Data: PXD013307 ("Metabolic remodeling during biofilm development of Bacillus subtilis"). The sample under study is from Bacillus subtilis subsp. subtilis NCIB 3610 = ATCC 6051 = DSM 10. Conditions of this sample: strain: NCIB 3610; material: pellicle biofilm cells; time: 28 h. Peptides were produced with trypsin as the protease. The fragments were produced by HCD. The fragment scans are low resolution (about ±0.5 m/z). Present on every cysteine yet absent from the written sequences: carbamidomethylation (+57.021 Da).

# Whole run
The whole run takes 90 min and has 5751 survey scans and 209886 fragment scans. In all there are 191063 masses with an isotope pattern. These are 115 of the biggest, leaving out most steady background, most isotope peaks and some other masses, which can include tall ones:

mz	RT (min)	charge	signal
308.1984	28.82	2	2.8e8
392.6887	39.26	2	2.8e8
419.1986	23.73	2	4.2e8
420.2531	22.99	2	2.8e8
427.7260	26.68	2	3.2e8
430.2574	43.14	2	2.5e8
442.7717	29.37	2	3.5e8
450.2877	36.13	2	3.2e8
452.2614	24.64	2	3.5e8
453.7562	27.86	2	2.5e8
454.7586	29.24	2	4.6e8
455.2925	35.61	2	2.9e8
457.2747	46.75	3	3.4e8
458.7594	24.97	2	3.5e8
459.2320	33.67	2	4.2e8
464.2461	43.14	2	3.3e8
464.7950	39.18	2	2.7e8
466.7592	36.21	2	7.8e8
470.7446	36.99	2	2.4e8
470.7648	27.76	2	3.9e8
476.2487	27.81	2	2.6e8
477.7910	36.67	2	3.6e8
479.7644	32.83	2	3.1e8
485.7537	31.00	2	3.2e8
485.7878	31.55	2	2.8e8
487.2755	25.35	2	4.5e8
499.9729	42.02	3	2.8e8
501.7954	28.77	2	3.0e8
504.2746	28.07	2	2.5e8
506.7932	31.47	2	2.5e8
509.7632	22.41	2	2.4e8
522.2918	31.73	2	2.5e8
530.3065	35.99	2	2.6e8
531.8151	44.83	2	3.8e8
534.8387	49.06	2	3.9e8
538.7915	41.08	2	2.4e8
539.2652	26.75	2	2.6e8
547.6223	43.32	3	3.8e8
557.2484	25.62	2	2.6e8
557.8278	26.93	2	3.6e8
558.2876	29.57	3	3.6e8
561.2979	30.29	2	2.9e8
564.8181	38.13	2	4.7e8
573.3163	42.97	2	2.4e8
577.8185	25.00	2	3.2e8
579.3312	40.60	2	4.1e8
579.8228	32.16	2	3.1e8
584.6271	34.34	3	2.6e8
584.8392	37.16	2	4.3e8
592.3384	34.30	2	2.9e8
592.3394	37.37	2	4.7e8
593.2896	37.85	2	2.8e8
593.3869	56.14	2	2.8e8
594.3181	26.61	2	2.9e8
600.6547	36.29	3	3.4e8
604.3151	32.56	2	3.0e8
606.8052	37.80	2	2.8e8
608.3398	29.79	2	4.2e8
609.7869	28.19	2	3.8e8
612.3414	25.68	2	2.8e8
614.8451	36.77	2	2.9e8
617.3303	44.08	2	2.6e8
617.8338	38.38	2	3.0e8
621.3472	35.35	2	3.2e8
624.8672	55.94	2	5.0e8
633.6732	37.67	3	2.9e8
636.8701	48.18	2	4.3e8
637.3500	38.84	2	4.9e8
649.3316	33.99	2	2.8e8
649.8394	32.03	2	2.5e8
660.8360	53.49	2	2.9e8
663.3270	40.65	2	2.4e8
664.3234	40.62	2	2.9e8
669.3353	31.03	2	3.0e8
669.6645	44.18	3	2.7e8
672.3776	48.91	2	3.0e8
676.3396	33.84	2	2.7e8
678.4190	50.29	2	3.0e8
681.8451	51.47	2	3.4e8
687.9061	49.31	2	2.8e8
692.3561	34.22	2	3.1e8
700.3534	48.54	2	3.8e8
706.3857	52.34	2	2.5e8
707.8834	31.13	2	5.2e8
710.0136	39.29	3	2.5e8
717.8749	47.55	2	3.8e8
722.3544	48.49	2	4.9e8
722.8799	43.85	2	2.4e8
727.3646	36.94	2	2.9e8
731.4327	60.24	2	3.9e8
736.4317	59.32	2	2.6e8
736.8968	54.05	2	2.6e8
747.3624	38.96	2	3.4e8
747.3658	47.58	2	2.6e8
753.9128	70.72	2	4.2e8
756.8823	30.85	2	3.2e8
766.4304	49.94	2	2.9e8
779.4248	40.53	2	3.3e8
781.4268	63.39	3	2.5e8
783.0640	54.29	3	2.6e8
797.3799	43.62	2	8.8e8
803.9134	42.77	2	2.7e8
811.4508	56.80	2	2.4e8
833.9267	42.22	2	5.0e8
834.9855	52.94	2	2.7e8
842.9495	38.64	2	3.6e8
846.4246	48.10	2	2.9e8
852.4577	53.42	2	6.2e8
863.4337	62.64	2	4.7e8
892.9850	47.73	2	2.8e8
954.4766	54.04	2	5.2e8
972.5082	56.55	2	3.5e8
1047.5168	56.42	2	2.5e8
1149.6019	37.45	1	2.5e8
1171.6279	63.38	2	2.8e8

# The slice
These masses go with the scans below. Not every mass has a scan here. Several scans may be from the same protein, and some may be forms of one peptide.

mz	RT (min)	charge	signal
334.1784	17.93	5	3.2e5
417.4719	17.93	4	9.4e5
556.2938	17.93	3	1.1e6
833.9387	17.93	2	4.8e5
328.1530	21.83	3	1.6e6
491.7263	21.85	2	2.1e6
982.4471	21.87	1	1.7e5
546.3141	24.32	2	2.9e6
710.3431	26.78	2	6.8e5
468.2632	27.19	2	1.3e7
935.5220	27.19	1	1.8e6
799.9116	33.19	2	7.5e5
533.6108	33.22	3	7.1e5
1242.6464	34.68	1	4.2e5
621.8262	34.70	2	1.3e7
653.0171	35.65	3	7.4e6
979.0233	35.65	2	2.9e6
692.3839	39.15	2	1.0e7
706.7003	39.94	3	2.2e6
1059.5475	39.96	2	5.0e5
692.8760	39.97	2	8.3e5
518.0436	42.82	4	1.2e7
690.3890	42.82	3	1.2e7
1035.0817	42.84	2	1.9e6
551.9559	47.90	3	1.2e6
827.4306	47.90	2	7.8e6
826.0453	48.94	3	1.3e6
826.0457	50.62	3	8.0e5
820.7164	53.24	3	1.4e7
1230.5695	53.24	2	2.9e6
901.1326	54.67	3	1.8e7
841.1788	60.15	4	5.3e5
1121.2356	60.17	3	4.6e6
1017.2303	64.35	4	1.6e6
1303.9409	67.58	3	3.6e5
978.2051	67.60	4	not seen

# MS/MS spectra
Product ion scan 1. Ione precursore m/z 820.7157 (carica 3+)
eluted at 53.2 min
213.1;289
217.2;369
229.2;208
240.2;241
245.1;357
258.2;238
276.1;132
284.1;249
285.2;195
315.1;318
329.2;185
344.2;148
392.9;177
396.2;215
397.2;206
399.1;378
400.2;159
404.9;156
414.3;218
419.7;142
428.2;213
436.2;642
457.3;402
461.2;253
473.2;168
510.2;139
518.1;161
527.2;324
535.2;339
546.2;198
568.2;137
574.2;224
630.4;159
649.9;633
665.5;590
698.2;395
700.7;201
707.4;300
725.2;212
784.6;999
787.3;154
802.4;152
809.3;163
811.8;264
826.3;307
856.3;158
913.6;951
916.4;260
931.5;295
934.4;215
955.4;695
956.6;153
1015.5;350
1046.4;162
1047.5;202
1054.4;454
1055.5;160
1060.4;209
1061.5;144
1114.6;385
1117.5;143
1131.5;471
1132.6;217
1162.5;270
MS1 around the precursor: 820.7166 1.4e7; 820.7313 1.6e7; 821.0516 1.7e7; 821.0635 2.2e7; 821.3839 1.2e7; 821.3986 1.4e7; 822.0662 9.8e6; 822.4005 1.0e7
Assigned peaks:
  258.2 y2-H2O
  276.1 y2
  329.2 y3-H2O
  392.9 y7(2+)
  396.2 b3
  457.3 b8(2+)
  461.2 y4
  527.2 b4
  574.2 y5
  665.5 y12(2+)
  700.7 y13(2+)
  725.2 b6
  784.6 y7
  856.3 b7
  913.6 b8 or y8-H2O
  931.5 y8
  1046.4 y9
  1060.4 b9
  1061.5 b9 iso1
  1117.5 y10
  1131.5 b10
  1132.6 b10 iso1
  1162.5 y21(2+)
Plausible peptides: {"HEEMPTMGFAPDADFPIINAEK": "high"}
Source protein: Putative dipeptidase YtjP (ytjP, O34944)

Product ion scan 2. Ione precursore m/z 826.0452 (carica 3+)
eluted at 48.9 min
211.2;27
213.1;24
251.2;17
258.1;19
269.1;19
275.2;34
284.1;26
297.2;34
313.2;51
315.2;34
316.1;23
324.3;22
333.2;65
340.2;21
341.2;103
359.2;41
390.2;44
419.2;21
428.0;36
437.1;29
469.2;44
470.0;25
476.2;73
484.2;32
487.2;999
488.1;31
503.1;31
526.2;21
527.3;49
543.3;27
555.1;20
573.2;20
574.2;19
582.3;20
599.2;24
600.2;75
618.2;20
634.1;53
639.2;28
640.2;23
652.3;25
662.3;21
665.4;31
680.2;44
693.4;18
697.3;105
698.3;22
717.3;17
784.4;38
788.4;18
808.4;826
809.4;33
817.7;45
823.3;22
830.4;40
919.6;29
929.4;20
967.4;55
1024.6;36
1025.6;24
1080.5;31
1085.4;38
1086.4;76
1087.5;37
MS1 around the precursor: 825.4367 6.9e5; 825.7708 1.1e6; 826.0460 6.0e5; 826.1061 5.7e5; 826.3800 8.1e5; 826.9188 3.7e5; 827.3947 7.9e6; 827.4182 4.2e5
Against scan 1, the neutral mass is about 15.99 Da heavier. The peaks in common include that scan's y7 and y12(2+). Shifted by that mass: scan 1's b4 to 543.3.
Assigned peaks:
  543.3 b4
  665.4 y12(2+)
  784.4 y7
  929.4 b8
  967.4 y18(2+)
Plausible peptides: {"HEEM[Oxidation]PTMGFAPDADFPIINAEK": "medium", "HEEMPTM[Oxidation]GFAPDADFPIINAEK": "very low"}
Positional isomers that this scan does not fully resolve.
Source protein: Putative dipeptidase YtjP (ytjP, O34944)

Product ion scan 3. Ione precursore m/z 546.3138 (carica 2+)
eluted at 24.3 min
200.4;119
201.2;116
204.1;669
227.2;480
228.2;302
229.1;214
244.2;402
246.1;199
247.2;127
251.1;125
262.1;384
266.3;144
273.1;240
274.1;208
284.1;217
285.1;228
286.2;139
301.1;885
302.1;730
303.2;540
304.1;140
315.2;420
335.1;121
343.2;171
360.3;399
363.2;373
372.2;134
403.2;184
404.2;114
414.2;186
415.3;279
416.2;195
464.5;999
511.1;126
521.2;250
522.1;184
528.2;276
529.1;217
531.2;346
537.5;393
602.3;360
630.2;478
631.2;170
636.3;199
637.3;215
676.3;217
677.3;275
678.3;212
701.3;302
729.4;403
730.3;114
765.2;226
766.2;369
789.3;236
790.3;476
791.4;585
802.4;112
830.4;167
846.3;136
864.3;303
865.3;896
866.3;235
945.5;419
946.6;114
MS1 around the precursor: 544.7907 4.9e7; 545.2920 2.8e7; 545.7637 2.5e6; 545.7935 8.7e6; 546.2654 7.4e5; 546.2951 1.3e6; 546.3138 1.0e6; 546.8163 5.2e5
Assigned peaks:
  262.1 y2
  266.3 b4(2+)
  304.1 b2
  363.2 y3
  403.2 b3
  531.2 b4
  537.5 precursor-H2O(2+)
  630.2 b5
  631.2 b5 iso1
  729.4 b6
  730.3 b6 iso1
  830.4 b7
  945.5 b8
  946.6 b8 iso1
Plausible peptides: {"RFVQVVTDK": "high"}
Source protein: Putative dipeptidase YtjP (ytjP, O34944)

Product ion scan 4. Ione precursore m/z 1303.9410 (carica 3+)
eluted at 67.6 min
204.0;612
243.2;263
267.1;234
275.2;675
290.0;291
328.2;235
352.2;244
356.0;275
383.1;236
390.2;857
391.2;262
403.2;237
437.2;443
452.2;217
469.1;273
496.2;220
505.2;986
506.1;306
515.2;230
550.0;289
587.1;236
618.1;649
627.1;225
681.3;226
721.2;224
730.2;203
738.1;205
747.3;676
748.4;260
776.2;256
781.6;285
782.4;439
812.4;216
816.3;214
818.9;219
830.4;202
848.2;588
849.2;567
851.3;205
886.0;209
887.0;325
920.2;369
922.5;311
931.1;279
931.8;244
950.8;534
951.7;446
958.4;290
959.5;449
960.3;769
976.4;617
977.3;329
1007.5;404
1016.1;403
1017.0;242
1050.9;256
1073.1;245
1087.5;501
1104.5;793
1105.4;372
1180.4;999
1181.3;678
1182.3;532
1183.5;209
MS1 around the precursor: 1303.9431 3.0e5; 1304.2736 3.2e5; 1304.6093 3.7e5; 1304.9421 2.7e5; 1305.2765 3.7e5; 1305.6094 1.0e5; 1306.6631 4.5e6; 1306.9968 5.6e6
Assigned peaks:
  204.0 y2
  267.1 a2
  275.2 y3
  352.2 b3
  390.2 y4
  391.2 y4 iso1
  505.2 y5
  506.1 y5 iso1
  618.1 y6
  730.2 y7-NH3
  747.3 y7
  748.4 y7 iso1
  830.4 y8-H2O
  848.2 y8
  920.2 b8
  931.1 b17(2+)
  958.4 y9-H2O
  959.5 b18(2+)
  976.4 y9
  977.3 y9 iso1
  1016.1 b19(2+)
  1104.5 y10
  1105.4 y10 iso1
  1180.4 b10
  1181.3 b10 iso1
Plausible peptides: {"MYGLSCHAMEPNNGINAGILLCEFLQQTELDDAGK": "high"}
Source protein: Putative dipeptidase YtjP (ytjP, O34944)

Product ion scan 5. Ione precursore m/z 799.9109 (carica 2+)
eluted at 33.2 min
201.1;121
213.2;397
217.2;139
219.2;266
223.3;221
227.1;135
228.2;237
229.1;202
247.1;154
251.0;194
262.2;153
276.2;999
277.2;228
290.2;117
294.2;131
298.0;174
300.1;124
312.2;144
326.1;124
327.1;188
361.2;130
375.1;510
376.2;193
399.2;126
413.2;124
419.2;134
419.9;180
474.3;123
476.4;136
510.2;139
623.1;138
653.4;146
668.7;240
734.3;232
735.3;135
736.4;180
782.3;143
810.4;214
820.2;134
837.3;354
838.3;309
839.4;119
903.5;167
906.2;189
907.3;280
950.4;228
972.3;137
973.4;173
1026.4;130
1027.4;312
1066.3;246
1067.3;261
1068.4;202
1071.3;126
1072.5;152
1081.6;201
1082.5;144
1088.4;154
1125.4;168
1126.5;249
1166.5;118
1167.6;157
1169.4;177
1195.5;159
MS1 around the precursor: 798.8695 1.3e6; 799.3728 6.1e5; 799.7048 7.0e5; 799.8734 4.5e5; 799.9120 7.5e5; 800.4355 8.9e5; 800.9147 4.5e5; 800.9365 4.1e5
Assigned peaks:
  219.2 a2
  247.1 b2
  276.2 y2
  375.1 b3
  474.3 b4
  810.4 y7
  1026.4 y9
  1125.4 y10
Plausible peptides: {"FVQVVTDKFSGDTR": "fairly high"}
Source protein: Putative dipeptidase YtjP (ytjP, O34944)

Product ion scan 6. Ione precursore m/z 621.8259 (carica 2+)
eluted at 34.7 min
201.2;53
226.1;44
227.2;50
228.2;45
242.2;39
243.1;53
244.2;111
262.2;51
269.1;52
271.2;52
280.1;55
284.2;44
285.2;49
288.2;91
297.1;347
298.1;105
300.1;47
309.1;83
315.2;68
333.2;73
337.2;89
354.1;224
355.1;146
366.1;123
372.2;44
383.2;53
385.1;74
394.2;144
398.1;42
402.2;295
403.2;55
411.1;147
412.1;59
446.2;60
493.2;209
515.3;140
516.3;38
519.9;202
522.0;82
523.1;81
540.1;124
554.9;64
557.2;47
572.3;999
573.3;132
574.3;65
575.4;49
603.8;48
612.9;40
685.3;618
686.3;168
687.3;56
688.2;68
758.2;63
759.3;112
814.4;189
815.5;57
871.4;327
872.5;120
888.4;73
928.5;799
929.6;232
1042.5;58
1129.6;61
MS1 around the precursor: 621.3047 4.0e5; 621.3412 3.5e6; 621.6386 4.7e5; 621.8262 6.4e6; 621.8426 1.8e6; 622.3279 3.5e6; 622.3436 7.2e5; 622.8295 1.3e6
Assigned peaks:
  271.2 y2-NH3
  288.2 y2
  297.1 b3-H2O
  315.2 b3
  354.1 b4-H2O
  372.2 b4
  385.1 y3-NH3
  402.2 y3
  403.2 y3 iso1
  411.1 b5-H2O
  515.3 y4
  516.3 y4 iso1
  519.9 y10-H2O(2+)
  540.1 b6-H2O
  557.2 y11(2+)
  572.3 y5
  573.3 y5 iso1
  612.9 precursor-H2O(2+)
  685.3 y6
  686.3 y6 iso1
  814.4 y7
  815.5 y7 iso1
  871.4 y8
  872.5 y8 iso1
  928.5 y9
  929.6 y9 iso1
Plausible peptides: {"EGQGGELGINIR": "high"}
Source protein: Putative dipeptidase YtjP (ytjP, O34944)

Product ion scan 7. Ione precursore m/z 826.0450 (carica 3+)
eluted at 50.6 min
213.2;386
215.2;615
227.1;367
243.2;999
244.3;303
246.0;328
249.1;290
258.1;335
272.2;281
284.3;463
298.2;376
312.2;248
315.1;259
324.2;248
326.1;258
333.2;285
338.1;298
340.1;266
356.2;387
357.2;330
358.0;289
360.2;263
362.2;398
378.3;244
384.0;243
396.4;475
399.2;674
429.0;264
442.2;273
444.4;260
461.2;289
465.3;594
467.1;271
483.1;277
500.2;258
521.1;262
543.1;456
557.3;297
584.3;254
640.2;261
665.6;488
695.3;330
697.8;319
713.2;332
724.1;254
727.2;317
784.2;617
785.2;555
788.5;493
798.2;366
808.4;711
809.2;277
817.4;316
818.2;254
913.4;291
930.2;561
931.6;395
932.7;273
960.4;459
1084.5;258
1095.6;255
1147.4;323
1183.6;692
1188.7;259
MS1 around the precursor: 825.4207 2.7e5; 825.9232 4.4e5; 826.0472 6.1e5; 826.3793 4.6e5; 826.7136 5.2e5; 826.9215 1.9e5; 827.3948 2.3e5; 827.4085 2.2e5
Against scan 1, the neutral mass is about 15.99 Da heavier. Shared peaks include scan 1's y4, y7, y8 and y12(2+). Shifted by that mass, divided by the ion's charge: that scan's b4 to 543.1, b8(2+) to 465.3, b10 to 1147.4.
Assigned peaks:
  249.1 b2-H2O
  272.2 b4(2+)
  461.2 y4
  465.3 b8(2+)
  543.1 b4
  557.3 y5-NH3
  640.2 b5
  665.6 y12(2+)
  784.2 y7
  913.4 y8-H2O
  931.6 y8
  932.7 y8 iso1
  1147.4 b10
Plausible peptides: {"HEEM[Oxidation]PTMGFAPDADFPIINAEK": "fairly high", "HEEMPTM[Oxidation]GFAPDADFPIINAEK": "very low"}
Positional isomers that this scan does not fully resolve.
Source protein: Putative dipeptidase YtjP (ytjP, O34944)

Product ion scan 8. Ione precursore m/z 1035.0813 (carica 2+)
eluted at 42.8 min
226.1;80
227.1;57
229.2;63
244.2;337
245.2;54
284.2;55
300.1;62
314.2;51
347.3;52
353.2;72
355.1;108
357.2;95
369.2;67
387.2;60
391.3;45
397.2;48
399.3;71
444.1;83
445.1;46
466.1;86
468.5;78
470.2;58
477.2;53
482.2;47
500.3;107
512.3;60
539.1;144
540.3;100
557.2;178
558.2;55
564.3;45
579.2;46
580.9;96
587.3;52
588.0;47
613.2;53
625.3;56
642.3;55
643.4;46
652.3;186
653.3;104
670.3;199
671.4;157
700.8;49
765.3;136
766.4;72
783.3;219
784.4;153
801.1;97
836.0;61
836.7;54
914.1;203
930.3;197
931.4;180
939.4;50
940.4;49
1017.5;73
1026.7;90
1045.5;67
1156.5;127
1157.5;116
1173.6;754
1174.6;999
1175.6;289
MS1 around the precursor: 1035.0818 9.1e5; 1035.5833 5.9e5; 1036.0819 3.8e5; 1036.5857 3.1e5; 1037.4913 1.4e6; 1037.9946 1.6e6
Assigned peaks:
  226.1 y2-H2O
  244.2 y2
  284.2 b3
  355.1 y3-H2O
  399.3 b4
  444.1 y4
  470.2 b5
  539.1 b6-H2O
  557.2 b6
  558.2 b6 iso1
  587.3 y10(2+)
  642.3 a7
  652.3 b7-H2O
  653.3 b7-H2O iso1
  670.3 b7
  765.3 b8-H2O or y7-H2O
  783.3 y7 or b8
  836.0 y15(2+)
  939.4 y8
  1156.5 y10-NH3
  1157.5 y10-NH3 iso1
  1173.6 y10
Plausible peptides: {"GIIDASLLIPHRPNQAEPK": "high"}
Source protein: Putative dipeptidase YtjP (ytjP, O34944)

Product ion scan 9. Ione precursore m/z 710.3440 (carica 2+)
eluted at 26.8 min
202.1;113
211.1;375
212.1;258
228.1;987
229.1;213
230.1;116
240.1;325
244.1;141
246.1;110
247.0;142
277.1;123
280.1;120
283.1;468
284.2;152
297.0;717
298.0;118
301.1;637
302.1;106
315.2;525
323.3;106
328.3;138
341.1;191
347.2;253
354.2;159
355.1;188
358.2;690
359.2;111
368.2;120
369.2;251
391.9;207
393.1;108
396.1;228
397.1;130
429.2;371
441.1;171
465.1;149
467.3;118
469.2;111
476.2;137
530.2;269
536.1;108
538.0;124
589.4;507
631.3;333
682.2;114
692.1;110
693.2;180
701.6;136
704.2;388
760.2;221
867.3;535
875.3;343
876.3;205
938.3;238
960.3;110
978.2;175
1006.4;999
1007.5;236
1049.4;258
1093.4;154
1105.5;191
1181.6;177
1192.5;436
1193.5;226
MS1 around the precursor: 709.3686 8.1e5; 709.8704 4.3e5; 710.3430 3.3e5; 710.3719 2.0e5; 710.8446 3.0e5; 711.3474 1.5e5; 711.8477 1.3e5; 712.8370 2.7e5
Assigned peaks:
  211.1 b2-NH3
  228.1 b2
  283.1 y3-H2O
  297.0 b3-H2O
  301.1 y3
  315.2 b3
  341.1 y4-NH3
  358.2 y4
  359.2 y4 iso1
  396.1 b4-H2O
  429.2 y5
  530.2 y6
  631.3 y7
  760.2 y8
  875.3 y9
  876.3 y9 iso1
  1006.4 y10
  1007.5 y10 iso1
  1105.5 y11
  1192.5 y12
  1193.5 y12 iso1
Plausible peptides: {"INSVMDETTAGPGK": "high"}
Source protein: Putative dipeptidase YtjP (ytjP, O34944)

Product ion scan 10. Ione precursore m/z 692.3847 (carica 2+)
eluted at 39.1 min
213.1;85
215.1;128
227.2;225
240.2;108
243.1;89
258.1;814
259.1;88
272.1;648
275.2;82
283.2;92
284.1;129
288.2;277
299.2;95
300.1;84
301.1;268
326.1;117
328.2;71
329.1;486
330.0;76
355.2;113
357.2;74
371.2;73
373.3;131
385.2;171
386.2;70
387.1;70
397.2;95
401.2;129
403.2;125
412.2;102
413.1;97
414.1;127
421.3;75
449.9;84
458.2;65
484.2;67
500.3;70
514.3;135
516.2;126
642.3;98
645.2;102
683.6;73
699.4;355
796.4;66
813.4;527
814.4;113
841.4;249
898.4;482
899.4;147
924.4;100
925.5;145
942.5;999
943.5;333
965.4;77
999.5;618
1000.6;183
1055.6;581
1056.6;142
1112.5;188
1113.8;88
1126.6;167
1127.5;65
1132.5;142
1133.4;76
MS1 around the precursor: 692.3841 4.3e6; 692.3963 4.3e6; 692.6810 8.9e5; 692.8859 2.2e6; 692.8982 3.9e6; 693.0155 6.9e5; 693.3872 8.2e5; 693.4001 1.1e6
Assigned peaks:
  258.1 b3
  288.2 y2
  301.1 a4
  329.1 b4
  401.2 y3
  414.1 a5
  514.3 y4
  642.3 y5
  699.4 y6
  796.4 y7-NH3
  813.4 y7
  814.4 y7 iso1
  924.4 y8-H2O
  925.5 y8-NH3
  942.5 y8
  943.5 y8 iso1
  965.4 b10-H2O
  1055.6 y9
  1056.6 y9 iso1
  1126.6 y10
  1127.5 y10 iso1
Plausible peptides: {"GEAAIENGQLILR": "high"}
Source protein: Putative dipeptidase YtjP (ytjP, O34944)

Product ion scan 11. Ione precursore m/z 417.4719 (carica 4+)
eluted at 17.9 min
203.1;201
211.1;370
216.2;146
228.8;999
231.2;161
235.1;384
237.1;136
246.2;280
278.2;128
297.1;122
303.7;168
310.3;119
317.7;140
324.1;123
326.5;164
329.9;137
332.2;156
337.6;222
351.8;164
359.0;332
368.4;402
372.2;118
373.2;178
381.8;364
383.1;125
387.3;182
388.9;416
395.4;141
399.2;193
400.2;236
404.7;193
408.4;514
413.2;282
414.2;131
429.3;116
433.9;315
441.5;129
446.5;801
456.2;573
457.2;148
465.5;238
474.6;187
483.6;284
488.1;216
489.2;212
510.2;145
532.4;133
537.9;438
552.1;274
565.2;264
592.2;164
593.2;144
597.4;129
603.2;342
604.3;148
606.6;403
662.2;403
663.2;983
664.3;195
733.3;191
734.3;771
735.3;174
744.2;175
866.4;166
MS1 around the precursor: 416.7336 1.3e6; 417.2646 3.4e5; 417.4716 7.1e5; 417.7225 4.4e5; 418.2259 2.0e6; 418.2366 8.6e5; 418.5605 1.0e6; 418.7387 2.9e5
Assigned peaks:
  203.1 b2
  228.8 y4(2+)
  246.2 y2
  351.8 b6(2+)
  359.0 y3 or b10(3+)
  368.4 y10(3+)
  413.2 precursor-H2O(4+)
  433.9 y8(2+)
  446.5 y12(3+)
  456.2 y4
  457.2 y4 iso1
  537.9 b10(2+)
  552.1 y10(2+)
  565.2 b5
  606.6 b11(2+)
  866.4 y8
Plausible peptides: {"DSKPHHVSADHPLVK": "high"}
Source protein: Putative dipeptidase YtjP (ytjP, O34944)

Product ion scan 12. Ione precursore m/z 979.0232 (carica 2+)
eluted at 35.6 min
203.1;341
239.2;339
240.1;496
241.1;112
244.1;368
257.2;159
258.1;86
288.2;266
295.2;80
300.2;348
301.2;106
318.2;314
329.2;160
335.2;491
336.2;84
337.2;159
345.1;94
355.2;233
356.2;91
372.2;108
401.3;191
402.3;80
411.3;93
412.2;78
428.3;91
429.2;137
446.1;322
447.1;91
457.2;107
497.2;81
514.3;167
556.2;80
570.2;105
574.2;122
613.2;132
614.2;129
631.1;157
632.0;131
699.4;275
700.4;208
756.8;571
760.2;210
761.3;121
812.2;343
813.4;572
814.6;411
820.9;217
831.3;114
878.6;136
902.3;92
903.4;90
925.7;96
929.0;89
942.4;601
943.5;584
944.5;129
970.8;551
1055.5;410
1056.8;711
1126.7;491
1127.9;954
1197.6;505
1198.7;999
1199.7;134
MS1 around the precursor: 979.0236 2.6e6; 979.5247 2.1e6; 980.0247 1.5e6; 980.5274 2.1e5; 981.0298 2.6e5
Relative to scan 10, the neutral mass is about 573.28 Da heavier. Recurring here: scan 10's y2, y3, y4, y6, y7, y8, y9 and y10. Shifted by that mass: scan 10's b3 to 831.3 (b8 here), b4 to 902.3 (b9 here).
Assigned peaks:
  203.1 b2
  288.2 y2
  300.2 b3-H2O
  318.2 b3
  401.3 y3
  429.2 b4-NH3
  446.1 b4
  447.1 b4 iso1
  514.3 y4
  556.2 b5-H2O
  574.2 b5
  613.2 b6-H2O
  699.4 y6
  760.2 b7
  761.3 b7 iso1
  813.4 y7
  831.3 b8
  902.3 b9
  942.4 y8
  1055.5 y9
  1126.7 y10
  1197.6 y11
Plausible peptides: {"TTDQKGEAAIENGQLILR": "high"}
Source protein: Putative dipeptidase YtjP (ytjP, O34944)

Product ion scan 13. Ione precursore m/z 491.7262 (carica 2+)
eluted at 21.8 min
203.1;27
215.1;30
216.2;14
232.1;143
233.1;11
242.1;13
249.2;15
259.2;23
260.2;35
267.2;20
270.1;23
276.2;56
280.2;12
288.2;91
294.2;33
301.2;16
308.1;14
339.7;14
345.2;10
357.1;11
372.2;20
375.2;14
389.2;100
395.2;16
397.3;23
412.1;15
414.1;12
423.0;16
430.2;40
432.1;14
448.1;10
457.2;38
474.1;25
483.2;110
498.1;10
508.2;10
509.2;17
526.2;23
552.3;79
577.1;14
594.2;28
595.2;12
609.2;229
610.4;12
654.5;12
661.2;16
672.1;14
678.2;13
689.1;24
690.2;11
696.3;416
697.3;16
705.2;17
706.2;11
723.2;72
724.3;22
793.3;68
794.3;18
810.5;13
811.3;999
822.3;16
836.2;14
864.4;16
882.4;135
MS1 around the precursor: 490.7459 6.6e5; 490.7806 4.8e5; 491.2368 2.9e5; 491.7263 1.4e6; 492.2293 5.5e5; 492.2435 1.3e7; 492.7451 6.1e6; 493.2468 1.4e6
Assigned peaks:
  232.1 a2
  260.2 b2
  276.2 y2-H2O
  294.2 y2
  389.2 b3
  457.2 y3
  526.2 b4
  594.2 y4
  595.2 y4 iso1
  689.1 b5
  690.2 b5 iso1
  723.2 y5
  724.3 y5 iso1
Plausible peptides: {"CVEHYFK": "high"}
Source protein: Putative dipeptidase YtjP (ytjP, O34944)

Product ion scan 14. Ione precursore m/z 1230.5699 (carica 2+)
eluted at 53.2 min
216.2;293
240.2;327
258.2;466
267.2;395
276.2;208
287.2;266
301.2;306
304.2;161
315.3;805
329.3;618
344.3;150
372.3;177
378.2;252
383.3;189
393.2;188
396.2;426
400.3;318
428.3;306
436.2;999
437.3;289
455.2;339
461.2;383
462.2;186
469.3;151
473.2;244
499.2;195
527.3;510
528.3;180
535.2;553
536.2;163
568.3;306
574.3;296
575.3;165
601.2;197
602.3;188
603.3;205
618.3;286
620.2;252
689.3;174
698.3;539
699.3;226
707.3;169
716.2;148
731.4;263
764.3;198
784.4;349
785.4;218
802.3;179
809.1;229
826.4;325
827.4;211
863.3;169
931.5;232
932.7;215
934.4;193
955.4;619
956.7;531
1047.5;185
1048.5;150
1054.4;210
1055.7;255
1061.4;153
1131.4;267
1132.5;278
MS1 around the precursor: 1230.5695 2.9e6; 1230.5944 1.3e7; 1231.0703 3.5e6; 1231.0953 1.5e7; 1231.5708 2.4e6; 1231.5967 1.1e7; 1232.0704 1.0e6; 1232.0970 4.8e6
Same neutral mass as scan 1, at another charge and at about the same time. Shared peaks include scan 1's b3, b4, b10, y2, y4, y5, y7 and y8.
Assigned peaks:
  267.2 b2
  276.2 y2
  378.2 b3-H2O
  396.2 b3
  461.2 y4
  499.2 a4
  527.3 b4
  528.3 b4 iso1
  574.3 y5
  707.3 b6-H2O
  784.4 y7
  785.4 y7 iso1
  931.5 y8
  1131.4 b10
Plausible peptides: {"HEEMPTMGFAPDADFPIINAEK": "fairly high"}
Source protein: Putative dipeptidase YtjP (ytjP, O34944)

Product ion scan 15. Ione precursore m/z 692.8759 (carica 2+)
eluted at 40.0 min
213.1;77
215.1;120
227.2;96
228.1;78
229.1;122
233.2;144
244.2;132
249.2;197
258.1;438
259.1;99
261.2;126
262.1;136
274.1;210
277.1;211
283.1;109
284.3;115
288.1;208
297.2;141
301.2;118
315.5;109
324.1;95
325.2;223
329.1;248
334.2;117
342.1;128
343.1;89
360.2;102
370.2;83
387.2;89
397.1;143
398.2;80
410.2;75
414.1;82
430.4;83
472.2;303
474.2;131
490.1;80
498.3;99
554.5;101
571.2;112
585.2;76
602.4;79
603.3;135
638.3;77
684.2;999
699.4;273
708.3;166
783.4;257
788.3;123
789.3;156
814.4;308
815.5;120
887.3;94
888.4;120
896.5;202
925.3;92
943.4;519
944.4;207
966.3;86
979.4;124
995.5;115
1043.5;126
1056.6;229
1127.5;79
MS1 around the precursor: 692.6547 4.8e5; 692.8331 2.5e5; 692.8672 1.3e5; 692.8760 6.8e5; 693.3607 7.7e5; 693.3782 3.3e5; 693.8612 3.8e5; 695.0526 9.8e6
Relative to scan 10, the neutral mass is about 0.98 Da heavier. The peaks in common include that scan's b3, b4, y2 and y6.
Assigned peaks:
  258.1 b3
  288.1 y2
  301.2 a4
  329.1 b4
  414.1 a5
  472.2 y8(2+)
  571.2 b6
  684.2 precursor-H2O(2+)
  699.4 y6
  814.4 y7
  815.5 y7 iso1
  943.4 y8
  944.4 y8 iso1
  966.3 b10-H2O
  1056.6 y9
  1127.5 y10
Plausible peptides: {"GEAAIEN[Deamidated]GQLILR": "high"}
Source protein: Putative dipeptidase YtjP (ytjP, O34944)

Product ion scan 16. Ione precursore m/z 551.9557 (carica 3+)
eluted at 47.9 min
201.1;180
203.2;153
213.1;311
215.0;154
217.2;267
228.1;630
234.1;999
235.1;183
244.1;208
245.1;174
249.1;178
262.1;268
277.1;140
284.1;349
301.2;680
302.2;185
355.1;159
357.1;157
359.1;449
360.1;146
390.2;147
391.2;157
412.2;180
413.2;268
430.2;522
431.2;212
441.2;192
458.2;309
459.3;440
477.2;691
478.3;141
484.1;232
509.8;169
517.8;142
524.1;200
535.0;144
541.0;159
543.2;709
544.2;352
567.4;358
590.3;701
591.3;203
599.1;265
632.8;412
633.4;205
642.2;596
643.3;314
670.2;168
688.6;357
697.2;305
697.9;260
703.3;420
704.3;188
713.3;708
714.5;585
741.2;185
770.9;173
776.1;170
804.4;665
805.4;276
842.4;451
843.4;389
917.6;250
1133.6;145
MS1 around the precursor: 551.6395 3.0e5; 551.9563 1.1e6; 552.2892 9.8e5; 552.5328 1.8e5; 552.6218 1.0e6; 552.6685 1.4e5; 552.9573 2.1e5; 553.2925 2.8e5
Assigned peaks:
  228.1 b2
  244.1 y2
  301.2 y3
  359.1 b3
  360.1 b3 iso1
  412.2 y4-H2O
  430.2 y4
  431.2 y4 iso1
  441.2 b4-NH3
  458.2 b4
  543.2 y5
  599.1 y12(2+)
  642.2 y6
  643.3 y6 iso1
  670.2 b6
  713.3 y7
  741.2 b7
  770.9 y15(2+)
  842.4 y8
Plausible peptides: {"LNMVPDAAEAVIEGPK": "high"}
Source protein: Putative dipeptidase YtjP (ytjP, O34944)

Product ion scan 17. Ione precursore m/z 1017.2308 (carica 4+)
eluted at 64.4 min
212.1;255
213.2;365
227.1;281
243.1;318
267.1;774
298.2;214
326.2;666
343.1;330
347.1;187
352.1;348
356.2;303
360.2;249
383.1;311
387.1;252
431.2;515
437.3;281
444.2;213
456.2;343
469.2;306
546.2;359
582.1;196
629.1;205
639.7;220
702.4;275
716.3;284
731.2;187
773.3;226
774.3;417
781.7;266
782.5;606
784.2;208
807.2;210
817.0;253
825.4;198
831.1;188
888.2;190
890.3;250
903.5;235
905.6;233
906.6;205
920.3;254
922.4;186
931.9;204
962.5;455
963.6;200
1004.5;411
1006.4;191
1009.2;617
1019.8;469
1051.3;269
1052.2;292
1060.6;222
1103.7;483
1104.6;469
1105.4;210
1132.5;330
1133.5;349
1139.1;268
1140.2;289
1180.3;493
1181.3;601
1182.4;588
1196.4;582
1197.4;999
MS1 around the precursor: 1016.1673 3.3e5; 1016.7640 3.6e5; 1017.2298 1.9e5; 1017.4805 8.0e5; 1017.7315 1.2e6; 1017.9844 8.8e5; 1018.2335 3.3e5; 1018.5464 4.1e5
Relative to scan 4, this peptide measures about 156.09 Da heavier. Recurring here: that scan's b3, b8 and b10. Moved by the same mass: scan 4's y2 to 360.2 (y3 here), y3 to 431.2 (y4 here), y4 to 546.2 (y5 here), y6 to 774.3 (y7 here), y7 to 903.5 (y8 here).
Assigned peaks:
  267.1 a2
  352.1 b3
  360.2 y3
  431.2 y4
  546.2 y5
  774.3 y7
  781.7 b14(2+)
  825.4 y14(2+)
  903.5 y8
  905.6 y15(2+)
  920.3 b8
  1004.5 y9
  1051.3 b9
  1103.7 y19(2+)
  1132.5 y10
  1139.1 y20(2+)
  1180.3 b10
  1196.4 y21(2+)
Plausible peptides: {"MYGLSCHAMEPNNGINAGILLCEFLQQTELDDAGKR": "high"}
Source protein: Putative dipeptidase YtjP (ytjP, O34944)

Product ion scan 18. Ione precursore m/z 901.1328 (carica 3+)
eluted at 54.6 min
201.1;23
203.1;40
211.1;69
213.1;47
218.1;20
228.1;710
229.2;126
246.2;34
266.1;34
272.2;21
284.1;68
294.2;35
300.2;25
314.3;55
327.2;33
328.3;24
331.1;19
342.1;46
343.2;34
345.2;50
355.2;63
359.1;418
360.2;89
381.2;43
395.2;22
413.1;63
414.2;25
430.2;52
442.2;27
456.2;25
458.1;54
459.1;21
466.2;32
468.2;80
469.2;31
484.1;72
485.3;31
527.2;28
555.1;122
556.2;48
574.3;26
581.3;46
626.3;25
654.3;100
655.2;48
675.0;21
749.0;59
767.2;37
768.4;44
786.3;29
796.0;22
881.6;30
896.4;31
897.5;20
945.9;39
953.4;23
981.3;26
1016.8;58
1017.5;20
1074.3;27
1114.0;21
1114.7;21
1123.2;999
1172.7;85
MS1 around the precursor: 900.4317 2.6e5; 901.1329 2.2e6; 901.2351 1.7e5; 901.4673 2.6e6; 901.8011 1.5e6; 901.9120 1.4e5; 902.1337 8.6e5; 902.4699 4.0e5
Compared with scan 16, the neutral mass is about 1047.53 Da heavier. Recurring here: scan 16's b2, b3 and b4.
Assigned peaks:
  211.1 b2-NH3
  228.1 b2
  294.2 y2
  331.1 a3
  342.1 b3-NH3
  359.1 b3
  360.2 b3 iso1
  381.2 y3
  430.2 a4
  458.1 b4
  459.1 b4 iso1
  468.2 y4
  469.2 y4 iso1
  555.1 b5
  556.2 b5 iso1
  581.3 y5
  654.3 y18(3+)
  675.0 y12(2+)
  796.0 y14(2+)
Plausible peptides: {"LNMVPDAAEAVIEGPKNEEILSSFK": "high"}
Source protein: Putative dipeptidase YtjP (ytjP, O34944)

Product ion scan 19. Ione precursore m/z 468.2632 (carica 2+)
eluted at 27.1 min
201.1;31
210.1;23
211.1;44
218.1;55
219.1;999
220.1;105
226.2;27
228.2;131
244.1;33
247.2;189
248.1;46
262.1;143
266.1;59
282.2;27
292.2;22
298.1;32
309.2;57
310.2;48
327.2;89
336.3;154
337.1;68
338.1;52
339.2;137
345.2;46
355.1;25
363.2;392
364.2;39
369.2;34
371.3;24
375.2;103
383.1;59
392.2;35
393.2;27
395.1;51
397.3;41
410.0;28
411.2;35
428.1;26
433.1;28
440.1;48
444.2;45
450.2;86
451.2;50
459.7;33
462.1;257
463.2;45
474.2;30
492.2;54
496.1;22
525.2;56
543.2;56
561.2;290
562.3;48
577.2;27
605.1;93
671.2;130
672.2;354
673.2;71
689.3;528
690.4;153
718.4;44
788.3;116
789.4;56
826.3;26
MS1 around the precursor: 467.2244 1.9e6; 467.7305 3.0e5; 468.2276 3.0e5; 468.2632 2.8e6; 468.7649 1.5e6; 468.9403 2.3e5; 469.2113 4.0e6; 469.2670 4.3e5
Compared with scan 3, the neutral mass is about 156.10 Da lighter. The peaks in common include that scan's y2 and y3. Moved by the same mass: that scan's b3 to 247.2 (b2 here), b4 to 375.2 (b3 here), b5 to 474.2 (b4 here).
Assigned peaks:
  219.1 a2
  244.1 y2-H2O
  247.2 b2
  262.1 y2
  336.3 y6-H2O(2+)
  363.2 y3
  364.2 y3 iso1
  375.2 b3
  444.2 y4-H2O
  462.1 y4
  463.2 y4 iso1
  474.2 b4
  543.2 y5-H2O
  561.2 y5
  562.3 y5 iso1
  671.2 y6-H2O
  689.3 y6
  690.4 y6 iso1
  788.3 y7
Plausible peptides: {"FVQVVTDK": "high"}
Source protein: Putative dipeptidase YtjP (ytjP, O34944)

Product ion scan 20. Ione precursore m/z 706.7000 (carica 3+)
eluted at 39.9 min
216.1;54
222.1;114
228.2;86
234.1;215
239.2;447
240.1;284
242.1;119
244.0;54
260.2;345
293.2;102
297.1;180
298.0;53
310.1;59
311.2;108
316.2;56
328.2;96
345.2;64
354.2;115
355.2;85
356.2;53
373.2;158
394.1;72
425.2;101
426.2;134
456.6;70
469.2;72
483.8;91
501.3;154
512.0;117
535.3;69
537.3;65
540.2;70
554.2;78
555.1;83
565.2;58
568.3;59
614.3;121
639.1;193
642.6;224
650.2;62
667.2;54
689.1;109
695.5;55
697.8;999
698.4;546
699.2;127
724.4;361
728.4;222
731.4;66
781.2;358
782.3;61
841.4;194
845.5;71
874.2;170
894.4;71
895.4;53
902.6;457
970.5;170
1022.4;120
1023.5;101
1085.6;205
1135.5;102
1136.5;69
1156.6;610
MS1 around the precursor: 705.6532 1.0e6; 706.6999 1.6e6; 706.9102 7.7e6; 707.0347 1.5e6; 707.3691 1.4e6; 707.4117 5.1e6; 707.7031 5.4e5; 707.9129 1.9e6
Assigned peaks:
  216.1 y2-H2O
  234.1 y2
  297.1 b3-H2O
  345.2 y3-H2O
  354.2 b4-H2O
  469.2 b10-H2O(2+)
  535.3 y5
  540.2 b6-H2O
  724.4 y13(2+)
  728.4 b8
  731.4 y7
  781.2 y14(2+)
  841.4 b9
  845.5 y15(2+)
  874.2 y16(2+)
  894.4 y8
  902.6 y17(2+)
Plausible peptides: {"EGQGGELGINIRYPVTAESK": "high"}
Source protein: Putative dipeptidase YtjP (ytjP, O34944)

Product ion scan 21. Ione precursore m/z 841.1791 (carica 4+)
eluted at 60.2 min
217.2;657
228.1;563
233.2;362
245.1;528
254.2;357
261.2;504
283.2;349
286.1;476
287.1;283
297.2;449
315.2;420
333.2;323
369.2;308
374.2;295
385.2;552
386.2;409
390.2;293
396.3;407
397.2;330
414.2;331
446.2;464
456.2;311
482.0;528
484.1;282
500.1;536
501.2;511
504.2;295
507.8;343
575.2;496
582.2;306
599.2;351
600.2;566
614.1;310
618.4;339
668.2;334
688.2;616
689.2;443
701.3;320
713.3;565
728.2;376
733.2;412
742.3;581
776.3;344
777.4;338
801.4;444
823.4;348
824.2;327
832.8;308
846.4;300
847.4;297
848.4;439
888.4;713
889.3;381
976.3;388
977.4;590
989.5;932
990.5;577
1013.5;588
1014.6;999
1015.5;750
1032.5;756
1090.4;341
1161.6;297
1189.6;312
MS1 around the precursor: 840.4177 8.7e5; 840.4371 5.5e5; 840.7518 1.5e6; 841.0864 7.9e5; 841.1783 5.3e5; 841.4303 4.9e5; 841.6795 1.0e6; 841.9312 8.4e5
Assigned peaks:
  228.1 b2
  333.2 y3
  414.2 b4
  446.2 y4
  575.2 y5
  688.2 y6
  701.3 b14(2+)
  801.4 y7
  823.4 b16(2+)
  888.4 y8
  889.3 y8 iso1
  989.5 y9
  990.5 y9 iso1
  1189.6 y11
Plausible peptides: {"INSVMDETTAGPGKPFGEGVNASLTSLLELGEK": "fairly high"}
Source protein: Putative dipeptidase YtjP (ytjP, O34944)

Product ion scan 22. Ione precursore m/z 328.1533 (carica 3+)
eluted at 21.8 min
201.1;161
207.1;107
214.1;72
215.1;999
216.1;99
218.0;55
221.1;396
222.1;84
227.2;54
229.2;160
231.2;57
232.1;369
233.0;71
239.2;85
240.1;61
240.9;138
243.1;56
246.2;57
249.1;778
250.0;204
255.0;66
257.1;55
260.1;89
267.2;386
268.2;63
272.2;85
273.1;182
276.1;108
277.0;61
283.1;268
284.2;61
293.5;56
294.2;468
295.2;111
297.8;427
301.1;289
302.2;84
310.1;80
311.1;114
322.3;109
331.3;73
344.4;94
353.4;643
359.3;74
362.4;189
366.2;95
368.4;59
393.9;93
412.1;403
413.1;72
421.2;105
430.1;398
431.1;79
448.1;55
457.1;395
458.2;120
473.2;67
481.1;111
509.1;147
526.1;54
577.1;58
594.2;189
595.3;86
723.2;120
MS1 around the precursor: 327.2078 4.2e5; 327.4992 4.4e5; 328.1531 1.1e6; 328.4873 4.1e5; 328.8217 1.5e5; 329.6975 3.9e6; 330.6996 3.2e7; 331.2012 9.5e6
Same neutral mass as scan 13, in a different charge state and at about the same time. Shared peaks include scan 13's b2, b4, y2, y3, y4 and y5.
Assigned peaks:
  229.2 y3(2+)
  232.1 a2
  260.1 b2
  276.1 y2-H2O
  294.2 y2
  297.8 y4(2+)
  322.3 precursor-H2O(3+)
  362.4 y5(2+)
  412.1 y6(2+)
  457.1 y3
  458.2 y3 iso1
  526.1 b4
  594.2 y4
  595.3 y4 iso1
  723.2 y5
Plausible peptides: {"CVEHYFK": "fairly high"}
Source protein: Putative dipeptidase YtjP (ytjP, O34944)

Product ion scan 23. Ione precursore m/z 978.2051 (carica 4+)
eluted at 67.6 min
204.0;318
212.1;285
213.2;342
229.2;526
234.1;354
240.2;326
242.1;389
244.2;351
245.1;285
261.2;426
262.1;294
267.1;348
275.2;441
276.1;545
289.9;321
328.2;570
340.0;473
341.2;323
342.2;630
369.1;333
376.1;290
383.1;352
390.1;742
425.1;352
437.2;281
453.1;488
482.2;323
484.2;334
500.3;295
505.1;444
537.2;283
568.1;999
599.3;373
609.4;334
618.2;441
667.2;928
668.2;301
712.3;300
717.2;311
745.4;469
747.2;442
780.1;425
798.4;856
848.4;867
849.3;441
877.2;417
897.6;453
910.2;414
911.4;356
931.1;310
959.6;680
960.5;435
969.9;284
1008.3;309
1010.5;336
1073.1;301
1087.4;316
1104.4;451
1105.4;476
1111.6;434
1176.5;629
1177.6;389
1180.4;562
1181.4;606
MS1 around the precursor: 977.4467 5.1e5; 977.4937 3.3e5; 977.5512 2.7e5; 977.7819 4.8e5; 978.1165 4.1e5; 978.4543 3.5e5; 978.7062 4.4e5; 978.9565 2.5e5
Same neutral mass as scan 4, at another charge and at about the same time. The peaks in common include scan 4's y2, y3, y4, y5, y6, y7, y8 and y10.
Assigned peaks:
  204.0 y2
  275.2 y3
  390.1 y4
  437.2 a4
  505.1 y5
  618.2 y6
  747.2 y7
  848.4 y8
  931.1 b17(2+)
  959.6 b18(2+)
  1104.4 y10
  1180.4 b10
Plausible peptides: {"MYGLSCHAMEPNNGINAGILLCEFLQQTELDDAGK": "fairly high"}
Source protein: Putative dipeptidase YtjP (ytjP, O34944)

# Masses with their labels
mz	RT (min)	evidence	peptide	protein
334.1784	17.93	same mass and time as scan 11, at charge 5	DSKPHHVSADHPLVK	ytjP
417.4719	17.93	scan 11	DSKPHHVSADHPLVK	ytjP
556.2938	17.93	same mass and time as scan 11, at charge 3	DSKPHHVSADHPLVK	ytjP
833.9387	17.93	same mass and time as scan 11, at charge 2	DSKPHHVSADHPLVK	ytjP
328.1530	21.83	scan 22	CVEHYFK	ytjP
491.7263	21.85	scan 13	CVEHYFK	ytjP
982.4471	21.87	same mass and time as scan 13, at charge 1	CVEHYFK	ytjP
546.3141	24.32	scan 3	RFVQVVTDK	ytjP
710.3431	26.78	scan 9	INSVMDETTAGPGK	ytjP
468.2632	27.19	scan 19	FVQVVTDK	ytjP
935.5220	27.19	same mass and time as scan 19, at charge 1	FVQVVTDK	ytjP
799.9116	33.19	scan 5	FVQVVTDKFSGDTR	ytjP
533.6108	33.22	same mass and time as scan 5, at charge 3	FVQVVTDKFSGDTR	ytjP
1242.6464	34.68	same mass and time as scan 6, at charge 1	EGQGGELGINIR	ytjP
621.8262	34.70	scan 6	EGQGGELGINIR	ytjP
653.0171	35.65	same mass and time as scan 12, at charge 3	TTDQKGEAAIENGQLILR	ytjP
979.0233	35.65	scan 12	TTDQKGEAAIENGQLILR	ytjP
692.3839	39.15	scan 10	GEAAIENGQLILR	ytjP
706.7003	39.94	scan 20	EGQGGELGINIRYPVTAESK	ytjP
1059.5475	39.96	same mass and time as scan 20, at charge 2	EGQGGELGINIRYPVTAESK	ytjP
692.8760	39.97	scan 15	GEAAIEN[Deamidated]GQLILR	ytjP
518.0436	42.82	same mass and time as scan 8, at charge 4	GIIDASLLIPHRPNQAEPK	ytjP
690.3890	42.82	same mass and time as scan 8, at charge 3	GIIDASLLIPHRPNQAEPK	ytjP
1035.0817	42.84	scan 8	GIIDASLLIPHRPNQAEPK	ytjP
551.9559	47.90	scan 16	LNMVPDAAEAVIEGPK	ytjP
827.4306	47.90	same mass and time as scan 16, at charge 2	LNMVPDAAEAVIEGPK	ytjP
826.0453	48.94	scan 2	HEEM[Oxidation]PTMGFAPDADFPIINAEK (site uncertain)	ytjP
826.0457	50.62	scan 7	HEEM[Oxidation]PTMGFAPDADFPIINAEK (site uncertain)	ytjP
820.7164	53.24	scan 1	HEEMPTMGFAPDADFPIINAEK	ytjP
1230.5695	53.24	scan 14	HEEMPTMGFAPDADFPIINAEK	ytjP
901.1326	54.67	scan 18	LNMVPDAAEAVIEGPKNEEILSSFK	ytjP
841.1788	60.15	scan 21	INSVMDETTAGPGKPFGEGVNASLTSLLELGEK	ytjP
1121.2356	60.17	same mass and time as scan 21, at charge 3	INSVMDETTAGPGKPFGEGVNASLTSLLELGEK	ytjP
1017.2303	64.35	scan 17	MYGLSCHAMEPNNGINAGILLCEFLQQTELDDAGKR	ytjP
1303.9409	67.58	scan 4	MYGLSCHAMEPNNGINAGILLCEFLQQTELDDAGK	ytjP
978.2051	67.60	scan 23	MYGLSCHAMEPNNGINAGILLCEFLQQTELDDAGK	ytjP

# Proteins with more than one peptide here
- Scans 1, 2, 3, 4, 5, 6, 7, 8, 9, 10, 11, 12, 13, 14, 15, 16, 17, 18, 19, 20, 21, 22 and 23: 17 peptides of Putative dipeptidase YtjP (ytjP, O34944). These scans cover residues 24-56, 156-203, 215-239, 244-311, 338-357 and 376-390 of its 463 residues.